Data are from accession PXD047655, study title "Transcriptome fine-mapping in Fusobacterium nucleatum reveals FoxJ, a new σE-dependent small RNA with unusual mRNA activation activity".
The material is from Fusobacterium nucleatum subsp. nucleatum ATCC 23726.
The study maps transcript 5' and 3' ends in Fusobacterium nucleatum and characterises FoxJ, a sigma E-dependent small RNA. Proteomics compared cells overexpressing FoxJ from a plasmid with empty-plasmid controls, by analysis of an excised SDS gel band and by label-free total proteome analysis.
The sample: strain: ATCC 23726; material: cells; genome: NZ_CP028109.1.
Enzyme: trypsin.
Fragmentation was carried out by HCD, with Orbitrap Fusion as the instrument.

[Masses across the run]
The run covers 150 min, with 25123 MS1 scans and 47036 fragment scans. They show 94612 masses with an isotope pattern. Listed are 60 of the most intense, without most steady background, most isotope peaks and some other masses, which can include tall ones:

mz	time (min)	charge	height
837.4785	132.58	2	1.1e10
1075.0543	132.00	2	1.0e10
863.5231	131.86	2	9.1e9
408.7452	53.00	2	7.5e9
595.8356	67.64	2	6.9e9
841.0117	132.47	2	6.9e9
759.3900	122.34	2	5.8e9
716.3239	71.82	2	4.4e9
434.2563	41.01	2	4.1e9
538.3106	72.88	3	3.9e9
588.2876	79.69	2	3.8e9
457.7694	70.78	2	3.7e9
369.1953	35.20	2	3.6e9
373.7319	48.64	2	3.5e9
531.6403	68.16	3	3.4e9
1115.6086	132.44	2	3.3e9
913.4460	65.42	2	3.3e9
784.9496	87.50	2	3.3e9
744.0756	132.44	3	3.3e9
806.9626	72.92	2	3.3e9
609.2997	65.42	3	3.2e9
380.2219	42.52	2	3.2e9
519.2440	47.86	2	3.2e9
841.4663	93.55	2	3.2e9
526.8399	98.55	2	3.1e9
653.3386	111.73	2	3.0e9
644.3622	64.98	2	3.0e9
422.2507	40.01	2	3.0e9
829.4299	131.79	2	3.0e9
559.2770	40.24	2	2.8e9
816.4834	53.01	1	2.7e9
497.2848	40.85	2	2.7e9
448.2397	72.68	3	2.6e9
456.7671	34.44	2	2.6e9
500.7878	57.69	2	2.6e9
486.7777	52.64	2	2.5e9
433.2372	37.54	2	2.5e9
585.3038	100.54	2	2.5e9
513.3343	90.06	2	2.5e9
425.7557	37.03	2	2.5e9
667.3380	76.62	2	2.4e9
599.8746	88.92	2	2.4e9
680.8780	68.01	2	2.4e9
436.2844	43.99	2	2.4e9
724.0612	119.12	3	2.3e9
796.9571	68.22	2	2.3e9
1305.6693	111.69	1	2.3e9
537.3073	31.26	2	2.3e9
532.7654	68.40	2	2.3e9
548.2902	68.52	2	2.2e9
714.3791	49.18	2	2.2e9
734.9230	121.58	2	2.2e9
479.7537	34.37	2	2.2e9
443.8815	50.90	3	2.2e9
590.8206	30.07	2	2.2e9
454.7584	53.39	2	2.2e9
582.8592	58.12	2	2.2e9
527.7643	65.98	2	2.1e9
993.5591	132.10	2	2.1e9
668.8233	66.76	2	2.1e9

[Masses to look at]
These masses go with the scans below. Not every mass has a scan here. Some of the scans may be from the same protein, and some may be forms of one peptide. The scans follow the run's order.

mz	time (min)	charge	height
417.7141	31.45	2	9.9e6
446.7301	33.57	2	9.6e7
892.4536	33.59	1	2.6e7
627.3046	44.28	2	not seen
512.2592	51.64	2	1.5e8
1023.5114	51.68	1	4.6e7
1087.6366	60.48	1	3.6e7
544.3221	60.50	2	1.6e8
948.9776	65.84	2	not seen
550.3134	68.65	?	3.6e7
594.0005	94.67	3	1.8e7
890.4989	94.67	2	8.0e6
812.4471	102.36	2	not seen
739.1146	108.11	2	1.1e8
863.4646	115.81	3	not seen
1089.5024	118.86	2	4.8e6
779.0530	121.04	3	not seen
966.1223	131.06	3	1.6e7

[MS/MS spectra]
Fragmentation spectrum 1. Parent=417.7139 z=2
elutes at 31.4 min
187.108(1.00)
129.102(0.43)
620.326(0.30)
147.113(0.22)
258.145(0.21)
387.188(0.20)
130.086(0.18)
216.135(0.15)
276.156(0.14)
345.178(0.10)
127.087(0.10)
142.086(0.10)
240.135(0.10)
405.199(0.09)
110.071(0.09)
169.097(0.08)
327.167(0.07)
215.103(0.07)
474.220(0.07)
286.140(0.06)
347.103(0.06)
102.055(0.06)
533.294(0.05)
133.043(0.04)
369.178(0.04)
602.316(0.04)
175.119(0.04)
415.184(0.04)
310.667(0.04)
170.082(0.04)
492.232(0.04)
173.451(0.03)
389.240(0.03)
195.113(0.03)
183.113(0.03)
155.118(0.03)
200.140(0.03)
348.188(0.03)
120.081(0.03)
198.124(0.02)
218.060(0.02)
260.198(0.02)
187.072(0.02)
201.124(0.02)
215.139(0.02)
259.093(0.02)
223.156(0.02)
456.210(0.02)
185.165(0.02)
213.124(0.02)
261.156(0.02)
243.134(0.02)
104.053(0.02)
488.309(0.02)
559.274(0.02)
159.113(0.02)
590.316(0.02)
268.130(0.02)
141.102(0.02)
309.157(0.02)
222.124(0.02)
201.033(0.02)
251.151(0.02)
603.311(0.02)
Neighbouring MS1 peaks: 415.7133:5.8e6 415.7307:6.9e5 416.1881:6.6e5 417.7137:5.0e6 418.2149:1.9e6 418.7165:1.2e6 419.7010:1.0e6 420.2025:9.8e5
Best candidate: no peptide assigned

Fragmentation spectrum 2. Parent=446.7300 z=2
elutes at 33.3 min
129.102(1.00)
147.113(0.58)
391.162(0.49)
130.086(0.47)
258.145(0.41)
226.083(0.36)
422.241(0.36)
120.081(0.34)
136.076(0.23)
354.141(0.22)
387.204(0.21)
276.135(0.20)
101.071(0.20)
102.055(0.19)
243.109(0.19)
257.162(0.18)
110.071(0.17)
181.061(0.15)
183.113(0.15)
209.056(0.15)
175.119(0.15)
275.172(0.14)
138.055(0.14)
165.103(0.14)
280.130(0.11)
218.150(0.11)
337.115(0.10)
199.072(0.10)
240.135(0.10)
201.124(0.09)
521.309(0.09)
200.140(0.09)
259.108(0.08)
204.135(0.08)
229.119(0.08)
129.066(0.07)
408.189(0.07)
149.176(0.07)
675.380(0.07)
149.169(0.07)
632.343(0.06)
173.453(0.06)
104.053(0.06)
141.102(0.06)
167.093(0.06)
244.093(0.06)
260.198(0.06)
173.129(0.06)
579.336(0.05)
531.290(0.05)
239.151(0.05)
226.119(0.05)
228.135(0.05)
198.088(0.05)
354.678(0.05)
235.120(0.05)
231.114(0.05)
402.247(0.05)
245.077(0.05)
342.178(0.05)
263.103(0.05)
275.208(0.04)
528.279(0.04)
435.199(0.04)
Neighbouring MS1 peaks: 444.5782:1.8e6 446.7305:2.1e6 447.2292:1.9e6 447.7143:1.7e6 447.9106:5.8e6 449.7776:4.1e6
Best candidate: ENQVFQK
Assignment confidence: near certain, 99%
Peak labels:
m/z 147.113: y1
m/z 275.172: y2
m/z 422.241: y3
m/z 521.309: y4
m/z 244.093: b2
m/z 129.102: y1-H2O
m/z 130.086: y1-NH3
m/z 257.162: y2-H2O
m/z 258.145: y2-NH3
m/z 632.343: y5-NH3
m/z 226.083: b2-H2O
m/z 354.141: b3-H2O
m/z 102.055: a1
m/z 342.178: internal-NQV
m/z 101.071: Q immonium
m/z 120.081: F immonium

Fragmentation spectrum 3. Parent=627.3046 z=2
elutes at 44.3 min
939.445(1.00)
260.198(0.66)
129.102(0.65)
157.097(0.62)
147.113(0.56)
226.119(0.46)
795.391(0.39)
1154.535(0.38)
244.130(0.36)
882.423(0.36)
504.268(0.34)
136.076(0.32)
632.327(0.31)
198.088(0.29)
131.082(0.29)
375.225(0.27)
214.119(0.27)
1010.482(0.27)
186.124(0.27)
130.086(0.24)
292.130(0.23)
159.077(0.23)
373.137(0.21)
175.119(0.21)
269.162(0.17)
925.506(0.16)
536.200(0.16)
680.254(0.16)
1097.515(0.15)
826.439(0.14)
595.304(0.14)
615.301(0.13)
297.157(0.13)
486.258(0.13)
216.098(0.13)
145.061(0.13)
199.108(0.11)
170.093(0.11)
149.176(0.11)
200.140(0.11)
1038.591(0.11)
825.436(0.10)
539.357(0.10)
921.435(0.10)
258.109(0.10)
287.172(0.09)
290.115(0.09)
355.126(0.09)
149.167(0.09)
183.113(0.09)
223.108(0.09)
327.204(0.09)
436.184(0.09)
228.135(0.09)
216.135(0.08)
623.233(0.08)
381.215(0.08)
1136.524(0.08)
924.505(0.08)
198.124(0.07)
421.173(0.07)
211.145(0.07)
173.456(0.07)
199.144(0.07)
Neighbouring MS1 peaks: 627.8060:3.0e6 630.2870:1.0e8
Best candidate: VGSAGSYQEDIK
Assignment confidence: near certain, 99%
Peak labels:
m/z 147.113: y1
m/z 260.198: y2
m/z 375.225: y3
m/z 504.268: y4
m/z 632.327: y5
m/z 795.391: y6
m/z 882.423: y7
m/z 939.445: y8
m/z 1010.482: y9
m/z 1097.515: y10
m/z 1154.535: y11
m/z 157.097: b2
m/z 244.130: b3
m/z 130.086: y1-NH3
m/z 486.258: y4-H2O
m/z 615.301: y5-NH3
m/z 921.435: y8-H2O
m/z 1136.524: y11-H2O
m/z 226.119: b3-H2O
m/z 297.157: b4-H2O
m/z 129.102: a2
m/z 216.135: a3
m/z 131.082: internal-SA-CO
m/z 145.061: internal-GS
m/z 159.077: internal-SA
m/z 198.088: internal-GSA-H2O
m/z 216.098: internal-GSA
m/z 258.109: internal-QE
m/z 292.130: internal-YQ
m/z 355.126: internal-QED-H2O
m/z 373.137: internal-QED
m/z 421.173: internal-YQE
m/z 436.184: internal-GSYQ
m/z 536.200: internal-YQED
m/z 136.076: Y immonium

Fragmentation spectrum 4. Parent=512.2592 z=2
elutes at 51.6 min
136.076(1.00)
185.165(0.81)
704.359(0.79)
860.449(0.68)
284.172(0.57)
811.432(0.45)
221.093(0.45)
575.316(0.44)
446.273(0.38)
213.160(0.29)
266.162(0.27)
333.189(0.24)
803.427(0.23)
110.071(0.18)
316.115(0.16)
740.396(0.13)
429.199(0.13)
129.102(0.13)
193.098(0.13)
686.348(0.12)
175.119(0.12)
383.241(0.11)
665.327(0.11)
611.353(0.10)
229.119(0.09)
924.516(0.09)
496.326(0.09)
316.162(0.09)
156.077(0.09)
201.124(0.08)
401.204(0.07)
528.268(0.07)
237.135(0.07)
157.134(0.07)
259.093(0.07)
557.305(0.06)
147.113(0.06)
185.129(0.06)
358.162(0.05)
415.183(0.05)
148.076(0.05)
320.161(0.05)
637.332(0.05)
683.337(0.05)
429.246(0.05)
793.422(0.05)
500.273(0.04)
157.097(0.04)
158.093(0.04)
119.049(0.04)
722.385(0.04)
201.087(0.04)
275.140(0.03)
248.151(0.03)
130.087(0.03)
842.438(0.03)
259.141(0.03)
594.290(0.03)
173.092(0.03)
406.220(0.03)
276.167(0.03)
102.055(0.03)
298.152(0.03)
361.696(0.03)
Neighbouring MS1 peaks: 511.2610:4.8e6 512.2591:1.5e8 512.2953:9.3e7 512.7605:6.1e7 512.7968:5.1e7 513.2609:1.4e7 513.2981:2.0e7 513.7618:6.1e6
Best candidate: YGVEEIGTR
Assignment confidence: near certain, 99%
Peak labels:
m/z 175.119: y1
m/z 276.167: y2
m/z 333.189: y3
m/z 446.273: y4
m/z 575.316: y5
m/z 704.359: y6
m/z 803.427: y7
m/z 860.449: y8
m/z 221.093: b2
m/z 320.161: b3
m/z 158.093: y1-NH3
m/z 259.141: y2-NH3
m/z 316.162: y3-NH3
m/z 429.246: y4-NH3
m/z 557.305: y5-H2O
m/z 686.348: y6-H2O
m/z 842.438: y8-H2O
m/z 193.098: a2
m/z 129.102: internal-GV-CO
m/z 157.097: internal-GV
m/z 201.124: internal-VE-CO
m/z 229.119: internal-VE
m/z 259.093: internal-EE
m/z 358.162: internal-VEE
m/z 401.204: internal-EIGT
m/z 415.183: internal-GVEE
m/z 429.199: internal-EEIG
m/z 102.055: E immonium
m/z 136.076: Y immonium
Another precursor seems to contribute: VLAEDLVHK, 2+, precursor 512.30. Ions: y1 147.113, b2 213.160, y2 284.172, y3 383.241, y4 496.326, b5 528.268, y5 611.353, y6 740.396, y7 811.432, y8 924.516

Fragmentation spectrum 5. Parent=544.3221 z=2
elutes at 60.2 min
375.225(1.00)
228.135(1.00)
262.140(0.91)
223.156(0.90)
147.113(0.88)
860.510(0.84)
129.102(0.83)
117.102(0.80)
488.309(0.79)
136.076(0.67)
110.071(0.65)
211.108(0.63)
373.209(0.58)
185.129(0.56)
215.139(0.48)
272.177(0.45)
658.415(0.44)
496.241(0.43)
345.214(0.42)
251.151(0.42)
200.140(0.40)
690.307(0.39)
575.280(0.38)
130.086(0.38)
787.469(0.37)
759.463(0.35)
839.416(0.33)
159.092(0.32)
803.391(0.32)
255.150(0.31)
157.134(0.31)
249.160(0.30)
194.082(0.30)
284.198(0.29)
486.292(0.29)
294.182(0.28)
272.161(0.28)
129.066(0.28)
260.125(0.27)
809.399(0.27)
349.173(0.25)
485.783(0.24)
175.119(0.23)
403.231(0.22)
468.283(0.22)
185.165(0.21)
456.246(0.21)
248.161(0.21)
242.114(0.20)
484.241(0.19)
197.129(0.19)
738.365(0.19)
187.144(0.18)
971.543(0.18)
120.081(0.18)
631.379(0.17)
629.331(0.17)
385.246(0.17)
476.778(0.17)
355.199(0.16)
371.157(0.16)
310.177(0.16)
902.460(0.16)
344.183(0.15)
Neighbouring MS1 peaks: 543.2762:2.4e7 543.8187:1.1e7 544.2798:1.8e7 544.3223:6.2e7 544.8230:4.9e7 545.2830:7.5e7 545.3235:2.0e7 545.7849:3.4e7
Best candidate: VQTTGIILDK
Assignment confidence: near certain, 99%
Peak labels:
m/z 147.113: y1
m/z 262.140: y2
m/z 375.225: y3
m/z 488.309: y4
m/z 658.415: y6
m/z 759.463: y7
m/z 860.510: y8
m/z 228.135: b2
m/z 129.102: y1-H2O
m/z 130.086: y1-NH3
m/z 971.543: y9-NH3
m/z 485.783: y9-H2O^2+
m/z 211.108: b2-NH3
m/z 200.140: a2
m/z 242.114: internal-TTG-H2O
m/z 260.125: internal-TTG
m/z 272.161: internal-TGI
m/z 373.209: internal-TTGI
m/z 385.246: internal-TGII
Another precursor seems to contribute: LAVIDGDVER, 2+, precursor 543.79. Ions: y1 175.119, b2 185.129, b3 284.198, y3 403.231, y5 575.280, y6 690.307, y7 803.391, y8 902.460

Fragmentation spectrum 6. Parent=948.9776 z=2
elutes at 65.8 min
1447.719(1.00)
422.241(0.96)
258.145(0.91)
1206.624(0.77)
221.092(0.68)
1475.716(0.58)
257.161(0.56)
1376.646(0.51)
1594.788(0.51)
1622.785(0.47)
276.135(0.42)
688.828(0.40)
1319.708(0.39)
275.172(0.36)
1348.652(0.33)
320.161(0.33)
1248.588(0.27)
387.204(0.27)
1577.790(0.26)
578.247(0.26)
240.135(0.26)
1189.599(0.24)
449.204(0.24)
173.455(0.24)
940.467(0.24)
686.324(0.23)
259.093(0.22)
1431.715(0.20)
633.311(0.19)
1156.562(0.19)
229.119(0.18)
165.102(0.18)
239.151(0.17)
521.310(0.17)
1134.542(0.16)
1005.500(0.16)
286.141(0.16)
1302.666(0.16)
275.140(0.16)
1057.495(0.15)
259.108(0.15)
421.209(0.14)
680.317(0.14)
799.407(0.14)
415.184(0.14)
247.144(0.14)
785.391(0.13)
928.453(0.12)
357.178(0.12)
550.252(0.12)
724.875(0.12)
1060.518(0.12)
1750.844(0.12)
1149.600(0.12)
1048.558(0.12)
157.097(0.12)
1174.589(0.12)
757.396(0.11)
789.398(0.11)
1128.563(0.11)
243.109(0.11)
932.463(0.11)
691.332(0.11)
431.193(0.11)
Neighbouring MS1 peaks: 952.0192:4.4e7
Relative to scan 4, this peptide measures about 873.44 Da heavier. Shared peaks include that scan's b2 and b3. Moved by the same mass: that scan's y1 to 1048.558 (y8 here), y2 to 1149.600 (y9 here), y3 to 1206.624 (y10 here), y4 to 1319.708 (y11 here), y6 to 1577.790 (y13 here).
Best candidate: YGVEEIGTRENQVFQK
Assignment confidence: near certain, 99%
Peak labels:
m/z 275.172: y2
m/z 422.241: y3
m/z 521.310: y4
m/z 1048.558: y8
m/z 1149.600: y9
m/z 1206.624: y10
m/z 1319.708: y11
m/z 724.875: y12^2+
m/z 1577.790: y13
m/z 789.398: y13^2+
m/z 221.092: b2
m/z 320.161: b3
m/z 449.204: b4
m/z 578.247: b5
m/z 691.332: b6
m/z 1005.500: b9
m/z 1134.542: b10
m/z 1248.588: b11
m/z 1376.646: b12
m/z 688.828: b12^2+
m/z 1475.716: b13
m/z 1622.785: b14
m/z 1750.844: b15
m/z 257.161: y2-H2O
m/z 258.145: y2-NH3
m/z 1189.599: y10-NH3
m/z 1431.715: y12-NH3
m/z 431.193: b4-H2O
m/z 680.317: b12-NH3^2+
m/z 421.209: a4
m/z 550.252: a5
m/z 1348.652: a12
m/z 1447.719: a13
m/z 1594.788: a14
m/z 940.467: prec-NH3^2+
m/z 157.097: internal-GV
m/z 229.119: internal-VE
m/z 243.109: internal-NQ
m/z 247.144: internal-VF
m/z 259.093: internal-EE
m/z 276.135: internal-FQ
m/z 286.141: internal-GVE
m/z 415.184: internal-GVEE

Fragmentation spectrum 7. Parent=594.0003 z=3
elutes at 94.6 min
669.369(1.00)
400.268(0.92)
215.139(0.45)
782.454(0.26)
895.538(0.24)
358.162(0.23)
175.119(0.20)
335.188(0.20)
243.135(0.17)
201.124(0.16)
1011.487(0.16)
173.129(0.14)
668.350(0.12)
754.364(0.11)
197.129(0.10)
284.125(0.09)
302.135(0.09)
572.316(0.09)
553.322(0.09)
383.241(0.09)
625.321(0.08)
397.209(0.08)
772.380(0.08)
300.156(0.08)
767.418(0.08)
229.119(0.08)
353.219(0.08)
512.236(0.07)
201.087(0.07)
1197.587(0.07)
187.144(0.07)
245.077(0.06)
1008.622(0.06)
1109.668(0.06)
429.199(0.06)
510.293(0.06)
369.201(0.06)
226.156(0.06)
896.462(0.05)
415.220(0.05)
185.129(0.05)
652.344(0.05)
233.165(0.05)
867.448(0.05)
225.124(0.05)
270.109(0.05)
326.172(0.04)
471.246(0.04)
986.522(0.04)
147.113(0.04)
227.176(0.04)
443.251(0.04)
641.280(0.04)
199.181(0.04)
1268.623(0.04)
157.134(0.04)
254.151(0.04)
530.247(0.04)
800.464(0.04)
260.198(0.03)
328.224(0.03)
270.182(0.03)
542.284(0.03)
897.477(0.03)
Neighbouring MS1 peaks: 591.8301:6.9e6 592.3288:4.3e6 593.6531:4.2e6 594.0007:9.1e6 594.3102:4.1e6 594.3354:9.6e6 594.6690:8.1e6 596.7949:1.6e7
Best candidate: LEDIAETILLPGDPKR
Assignment confidence: near certain, 99%
Peak labels:
m/z 175.119: y1
m/z 400.268: y3
m/z 572.316: y5
m/z 669.369: y6
m/z 335.188: y6^2+
m/z 782.454: y7
m/z 895.538: y8
m/z 1008.622: y9
m/z 1109.668: y10
m/z 243.135: b2
m/z 358.162: b3
m/z 471.246: b4
m/z 542.284: b5
m/z 772.380: b7
m/z 383.241: y3-NH3
m/z 652.344: y6-NH3
m/z 225.124: b2-H2O
m/z 754.364: b7-H2O
m/z 867.448: b8-H2O
m/z 215.139: a2
m/z 443.251: a4
m/z 157.134: internal-IA-CO
m/z 185.129: internal-IA
m/z 199.181: internal-IL-CO
m/z 201.087: internal-AE
m/z 201.124: internal-DI-CO
m/z 226.156: internal-PK
m/z 227.176: internal-IL
m/z 229.119: internal-DI
m/z 245.077: internal-ED
m/z 270.109: internal-PGD
m/z 284.125: internal-AET-H2O
m/z 300.156: internal-DIA
m/z 302.135: internal-AET
m/z 328.224: internal-TIL
m/z 415.220: internal-IAET
m/z 429.199: internal-EDIA

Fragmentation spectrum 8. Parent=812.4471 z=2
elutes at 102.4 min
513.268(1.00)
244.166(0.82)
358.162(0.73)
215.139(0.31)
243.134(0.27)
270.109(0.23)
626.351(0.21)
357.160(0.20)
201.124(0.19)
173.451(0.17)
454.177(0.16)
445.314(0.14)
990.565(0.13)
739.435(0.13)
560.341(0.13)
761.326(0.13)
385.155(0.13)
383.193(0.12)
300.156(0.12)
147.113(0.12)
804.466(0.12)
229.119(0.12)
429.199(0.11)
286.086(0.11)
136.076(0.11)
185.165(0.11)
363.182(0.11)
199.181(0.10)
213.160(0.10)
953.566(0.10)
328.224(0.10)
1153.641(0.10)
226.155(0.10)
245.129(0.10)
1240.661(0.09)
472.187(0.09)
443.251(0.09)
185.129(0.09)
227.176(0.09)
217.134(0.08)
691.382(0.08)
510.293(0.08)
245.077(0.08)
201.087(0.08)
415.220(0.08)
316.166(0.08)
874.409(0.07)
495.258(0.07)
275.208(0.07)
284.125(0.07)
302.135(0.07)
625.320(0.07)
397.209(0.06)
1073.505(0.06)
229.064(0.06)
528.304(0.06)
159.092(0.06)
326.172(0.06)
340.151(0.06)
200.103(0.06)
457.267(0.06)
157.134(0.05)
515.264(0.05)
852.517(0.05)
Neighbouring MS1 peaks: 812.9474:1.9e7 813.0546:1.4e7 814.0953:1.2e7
Against scan 7, the neutral mass is about 156.10 Da lighter. Shared peaks include scan 7's b2 and b3. Shifted by that mass: that scan's y3 to 244.166 (y2 here), y6 to 513.268 (y5 here), y7 to 626.351 (y6 here), y8 to 739.435 (y7 here), y9 to 852.517 (y8 here).
Best candidate: LEDIAETILLPGDPK
Assignment confidence: near certain, 99%
Peak labels:
m/z 147.113: y1
m/z 244.166: y2
m/z 513.268: y5
m/z 626.351: y6
m/z 739.435: y7
m/z 852.517: y8
m/z 953.566: y9
m/z 1153.641: y11
m/z 691.382: y13^2+
m/z 243.134: b2
m/z 358.162: b3
m/z 226.155: y2-H2O
m/z 495.258: y5-H2O
m/z 340.151: b3-H2O
m/z 215.139: a2
m/z 157.134: internal-IA-CO
m/z 185.129: internal-IA
m/z 199.181: internal-IL-CO
m/z 201.087: internal-AE
m/z 201.124: internal-DI-CO
m/z 227.176: internal-IL
m/z 229.119: internal-DI
m/z 245.077: internal-ED
m/z 270.109: internal-PGD
m/z 284.125: internal-AET-H2O
m/z 300.156: internal-DIA
m/z 302.135: internal-AET
m/z 328.224: internal-TIL
m/z 383.193: internal-LPGD
m/z 415.220: internal-IAET
m/z 429.199: internal-EDIA
m/z 457.267: internal-ETIL

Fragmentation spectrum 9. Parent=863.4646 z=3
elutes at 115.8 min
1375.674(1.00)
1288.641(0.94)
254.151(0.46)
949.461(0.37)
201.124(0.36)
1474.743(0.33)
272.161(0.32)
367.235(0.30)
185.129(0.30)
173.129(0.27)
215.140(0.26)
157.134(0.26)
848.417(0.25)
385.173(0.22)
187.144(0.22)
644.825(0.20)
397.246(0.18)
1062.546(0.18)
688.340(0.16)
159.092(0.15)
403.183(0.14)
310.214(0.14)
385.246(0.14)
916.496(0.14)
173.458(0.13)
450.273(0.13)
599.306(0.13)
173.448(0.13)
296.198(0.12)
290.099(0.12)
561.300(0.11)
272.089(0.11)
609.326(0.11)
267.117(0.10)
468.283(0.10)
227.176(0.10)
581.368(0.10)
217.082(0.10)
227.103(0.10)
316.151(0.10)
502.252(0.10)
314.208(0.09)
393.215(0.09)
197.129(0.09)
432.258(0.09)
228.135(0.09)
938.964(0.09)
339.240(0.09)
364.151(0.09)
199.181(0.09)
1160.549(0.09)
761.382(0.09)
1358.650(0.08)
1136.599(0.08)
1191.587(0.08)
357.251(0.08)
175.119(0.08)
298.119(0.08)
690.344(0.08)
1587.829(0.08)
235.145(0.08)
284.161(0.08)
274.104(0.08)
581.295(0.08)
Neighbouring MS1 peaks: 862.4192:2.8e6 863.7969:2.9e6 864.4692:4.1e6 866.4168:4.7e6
Best candidate: ALSILTISDSLVSPEITSAEEREK
Assignment confidence: near certain, 99%
Peak labels:
m/z 432.258: y3
m/z 561.300: y4
m/z 690.344: y5
m/z 761.382: y6
m/z 848.417: y7
m/z 949.461: y8
m/z 1062.546: y9
m/z 1191.587: y10
m/z 1288.641: y11
m/z 644.825: y11^2+
m/z 1375.674: y12
m/z 688.340: y12^2+
m/z 1474.743: y13
m/z 1587.829: y14
m/z 938.964: y17^2+
m/z 185.129: b2
m/z 272.161: b3
m/z 385.246: b4
m/z 1358.650: y12-NH3
m/z 254.151: b3-H2O
m/z 367.235: b4-H2O
m/z 581.368: b6-H2O
m/z 157.134: a2
m/z 357.251: a4
m/z 173.129: internal-LS-CO
m/z 187.144: internal-LT-CO
m/z 197.129: internal-LT-H2O
m/z 199.181: internal-IL-CO
m/z 201.124: internal-LS
m/z 215.140: internal-LT
m/z 227.103: internal-PE
m/z 227.176: internal-IL
m/z 272.089: internal-SDS-H2O
m/z 284.161: internal-VSP
m/z 290.099: internal-SDS
m/z 296.198: internal-LSI-H2O
m/z 314.208: internal-LSI
m/z 316.151: internal-ISD
m/z 397.246: internal-LVSP
m/z 403.183: internal-ISDS
m/z 599.306: internal-PEITSA

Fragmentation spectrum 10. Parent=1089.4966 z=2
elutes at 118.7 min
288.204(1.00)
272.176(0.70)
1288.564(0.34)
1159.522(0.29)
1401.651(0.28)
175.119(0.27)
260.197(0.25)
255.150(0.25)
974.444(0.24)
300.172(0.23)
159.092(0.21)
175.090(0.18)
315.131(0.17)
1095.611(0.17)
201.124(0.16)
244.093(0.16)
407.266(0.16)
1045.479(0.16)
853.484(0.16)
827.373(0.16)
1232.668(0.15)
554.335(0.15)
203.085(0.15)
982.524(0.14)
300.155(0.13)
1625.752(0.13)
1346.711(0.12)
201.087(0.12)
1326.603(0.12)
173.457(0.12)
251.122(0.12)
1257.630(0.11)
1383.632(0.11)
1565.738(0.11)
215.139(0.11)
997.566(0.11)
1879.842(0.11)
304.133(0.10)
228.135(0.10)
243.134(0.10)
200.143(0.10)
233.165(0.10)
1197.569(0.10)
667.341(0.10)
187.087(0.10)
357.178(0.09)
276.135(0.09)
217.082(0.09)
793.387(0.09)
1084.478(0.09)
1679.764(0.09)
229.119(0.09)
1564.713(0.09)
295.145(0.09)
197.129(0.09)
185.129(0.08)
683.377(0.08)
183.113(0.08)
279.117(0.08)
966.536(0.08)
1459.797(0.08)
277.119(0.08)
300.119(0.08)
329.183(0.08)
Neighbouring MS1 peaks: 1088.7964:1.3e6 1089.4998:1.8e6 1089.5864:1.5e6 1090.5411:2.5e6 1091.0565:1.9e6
Best candidate: WIAENYLENAFC[Carbamidomethyl]YTDIR
Assignment confidence: very likely, 90%
Peak labels:
m/z 175.119: y1
m/z 288.204: y2
m/z 667.341: y5
m/z 827.373: y6
m/z 974.444: y7
m/z 1045.479: y8
m/z 1159.522: y9
m/z 1288.564: y10
m/z 1401.651: y11
m/z 1564.713: y12
m/z 300.172: b2
m/z 1383.632: y11-H2O
m/z 272.176: a2
m/z 185.129: internal-IA
m/z 201.087: internal-AE
m/z 201.124: internal-DI-CO
m/z 215.139: internal-LE-CO
m/z 217.082: internal-TD
m/z 229.119: internal-DI
m/z 243.134: internal-LE
m/z 244.093: internal-EN
m/z 315.131: internal-AEN
m/z 357.178: internal-LEN
m/z 159.092: W immonium
Another precursor seems to contribute: AMTSEEALNHLEGLEFFIK, 2+, precursor 1090.04. Ions: b2 203.085, y2 260.197, b3 304.133, y3 407.266, y4 554.335, y5 683.377, y7 853.484, y8 982.524, b10 1084.478, y9 1095.611, y10 1232.668, b12 1326.603, y11 1346.711, y12 1459.797, b15 1625.752

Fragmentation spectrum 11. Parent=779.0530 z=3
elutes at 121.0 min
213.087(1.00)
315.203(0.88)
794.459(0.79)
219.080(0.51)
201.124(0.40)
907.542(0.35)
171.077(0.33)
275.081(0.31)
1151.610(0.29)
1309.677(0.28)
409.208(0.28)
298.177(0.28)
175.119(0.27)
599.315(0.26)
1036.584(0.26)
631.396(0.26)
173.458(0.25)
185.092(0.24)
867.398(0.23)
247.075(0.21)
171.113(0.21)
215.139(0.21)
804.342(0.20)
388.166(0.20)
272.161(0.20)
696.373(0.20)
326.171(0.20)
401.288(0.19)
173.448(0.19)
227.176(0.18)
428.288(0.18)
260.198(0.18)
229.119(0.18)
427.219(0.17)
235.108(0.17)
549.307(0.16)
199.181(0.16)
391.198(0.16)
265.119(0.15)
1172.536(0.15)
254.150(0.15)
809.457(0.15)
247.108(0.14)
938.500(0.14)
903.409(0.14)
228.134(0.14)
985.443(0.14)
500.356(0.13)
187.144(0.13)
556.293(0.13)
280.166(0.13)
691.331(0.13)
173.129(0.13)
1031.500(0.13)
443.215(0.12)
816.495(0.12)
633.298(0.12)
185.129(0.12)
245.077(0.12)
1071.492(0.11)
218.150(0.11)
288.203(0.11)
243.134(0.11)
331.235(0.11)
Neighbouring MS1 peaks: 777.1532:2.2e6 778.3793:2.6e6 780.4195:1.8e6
Best candidate: KFN[Deamidated]GANFSPTANFELFSMALK
Assignment confidence: likely, 75%
Peak labels:
m/z 260.198: y2
m/z 331.235: y3
m/z 549.307: y5
m/z 696.373: y6
m/z 809.457: y7
m/z 938.500: y8
m/z 391.198: b3
m/z 633.298: b6
m/z 867.398: b8

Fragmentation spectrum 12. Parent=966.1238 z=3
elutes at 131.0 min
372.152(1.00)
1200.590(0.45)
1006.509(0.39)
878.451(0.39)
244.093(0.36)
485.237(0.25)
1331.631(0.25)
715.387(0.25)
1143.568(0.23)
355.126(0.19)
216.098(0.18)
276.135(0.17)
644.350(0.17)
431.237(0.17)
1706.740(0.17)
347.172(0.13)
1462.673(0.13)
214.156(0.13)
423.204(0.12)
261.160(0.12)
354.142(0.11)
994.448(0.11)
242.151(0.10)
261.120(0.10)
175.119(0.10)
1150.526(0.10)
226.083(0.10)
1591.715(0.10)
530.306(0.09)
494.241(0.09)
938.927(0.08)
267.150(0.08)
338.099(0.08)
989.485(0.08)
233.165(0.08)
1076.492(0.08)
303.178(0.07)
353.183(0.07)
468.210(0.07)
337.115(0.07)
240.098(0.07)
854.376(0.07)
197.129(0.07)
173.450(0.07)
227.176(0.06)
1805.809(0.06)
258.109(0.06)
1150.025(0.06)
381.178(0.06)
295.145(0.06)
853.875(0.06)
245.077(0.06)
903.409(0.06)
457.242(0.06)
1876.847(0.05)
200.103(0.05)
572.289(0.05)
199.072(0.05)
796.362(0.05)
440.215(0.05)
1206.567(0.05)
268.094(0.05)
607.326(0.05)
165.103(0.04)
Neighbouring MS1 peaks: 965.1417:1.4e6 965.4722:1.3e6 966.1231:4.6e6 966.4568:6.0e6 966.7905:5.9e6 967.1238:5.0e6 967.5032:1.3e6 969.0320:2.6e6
Best candidate: NEQILFFQAVDEMMGHQYANVQQR
Assignment confidence: near certain, 99%
Peak labels:
m/z 175.119: y1
m/z 303.178: y2
m/z 431.237: y3
m/z 530.306: y4
m/z 644.350: y5
m/z 715.387: y6
m/z 878.451: y7
m/z 1006.509: y8
m/z 1143.568: y9
m/z 572.289: y9^2+
m/z 1200.590: y10
m/z 1331.631: y11
m/z 1462.673: y12
m/z 1591.715: y13
m/z 796.362: y13^2+
m/z 1706.740: y14
m/z 853.875: y14^2+
m/z 1805.809: y15
m/z 903.409: y15^2+
m/z 1876.847: y16
m/z 938.927: y16^2+
m/z 1076.492: y18^2+
m/z 1150.025: y19^2+
m/z 1206.567: y20^2+
m/z 244.093: b2
m/z 372.152: b3
m/z 485.237: b4
m/z 989.485: y8-NH3
m/z 994.448: y17-NH3^2+
m/z 226.083: b2-H2O
m/z 354.142: b3-H2O
m/z 355.126: b3-NH3
m/z 468.210: b4-NH3
m/z 216.098: a2
m/z 457.242: a4
m/z 200.103: internal-QA
m/z 214.156: internal-QI-CO
m/z 227.176: internal-IL
m/z 233.165: internal-LF-CO
m/z 240.098: internal-EQ-H2O
m/z 242.151: internal-QI
m/z 245.077: internal-DE
m/z 258.109: internal-EQ
m/z 261.160: internal-LF
m/z 267.150: internal-FF-CO
m/z 276.135: internal-FQ
m/z 295.145: internal-FF
m/z 347.172: internal-FQA
m/z 423.204: internal-FFQ
m/z 494.241: internal-FFQA
m/z 854.376: y14^2+ M+1
m/z 1150.526: y19^2+ M+1

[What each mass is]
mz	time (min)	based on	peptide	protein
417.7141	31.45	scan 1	unassigned	-
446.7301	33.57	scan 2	ENQVFQK	Autotransporter domain-containing protein (D5RDX9)
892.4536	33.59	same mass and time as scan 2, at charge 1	ENQVFQK	Autotransporter domain-containing protein (D5RDX9)
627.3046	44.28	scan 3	VGSAGSYQEDIK	deoD
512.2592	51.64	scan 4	YGVEEIGTR	Autotransporter domain-containing protein (D5RDX9)
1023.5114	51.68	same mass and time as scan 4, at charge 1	YGVEEIGTR	Autotransporter domain-containing protein (D5RDX9)
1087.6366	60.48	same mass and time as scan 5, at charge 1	VQTTGIILDK	Autotransporter domain-containing protein (D5RDX9)
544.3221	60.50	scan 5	VQTTGIILDK	Autotransporter domain-containing protein (D5RDX9)
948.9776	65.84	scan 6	YGVEEIGTRENQVFQK	Autotransporter domain-containing protein (D5RDX9)
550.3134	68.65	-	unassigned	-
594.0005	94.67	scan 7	LEDIAETILLPGDPKR	deoD
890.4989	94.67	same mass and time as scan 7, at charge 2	LEDIAETILLPGDPKR	deoD
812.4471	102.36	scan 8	LEDIAETILLPGDPK	deoD
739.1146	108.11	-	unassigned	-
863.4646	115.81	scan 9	ALSILTISDSLVSPEITSAEEREK	deoD
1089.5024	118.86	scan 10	WIAENYLENAFC[Carbamidomethyl]YTDIR	deoD
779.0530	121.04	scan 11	KFN[Deamidated]GANFSPTANFELFSMALK (uncertain)	deoD, if the peptide is right
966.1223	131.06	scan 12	NEQILFFQAVDEMMGHQYANVQQR	Autotransporter domain-containing protein (D5RDX9)

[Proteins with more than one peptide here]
- Scans 2, 4, 5, 6 and 12: 5 peptides of Autotransporter domain-containing protein (HMPREF0397_1414, D5RDX9). These scans cover residues 2012-2027 and 2034-2067 of its 2072 residues.
- Scans 3, 7, 8, 9 and 10: 5 peptides of Uridine phosphorylase (deoD, D5RD99). These scans cover residues 15-30, 33-49, 94-105 and 202-225 of its 241 residues. Scan 11 may belong here too.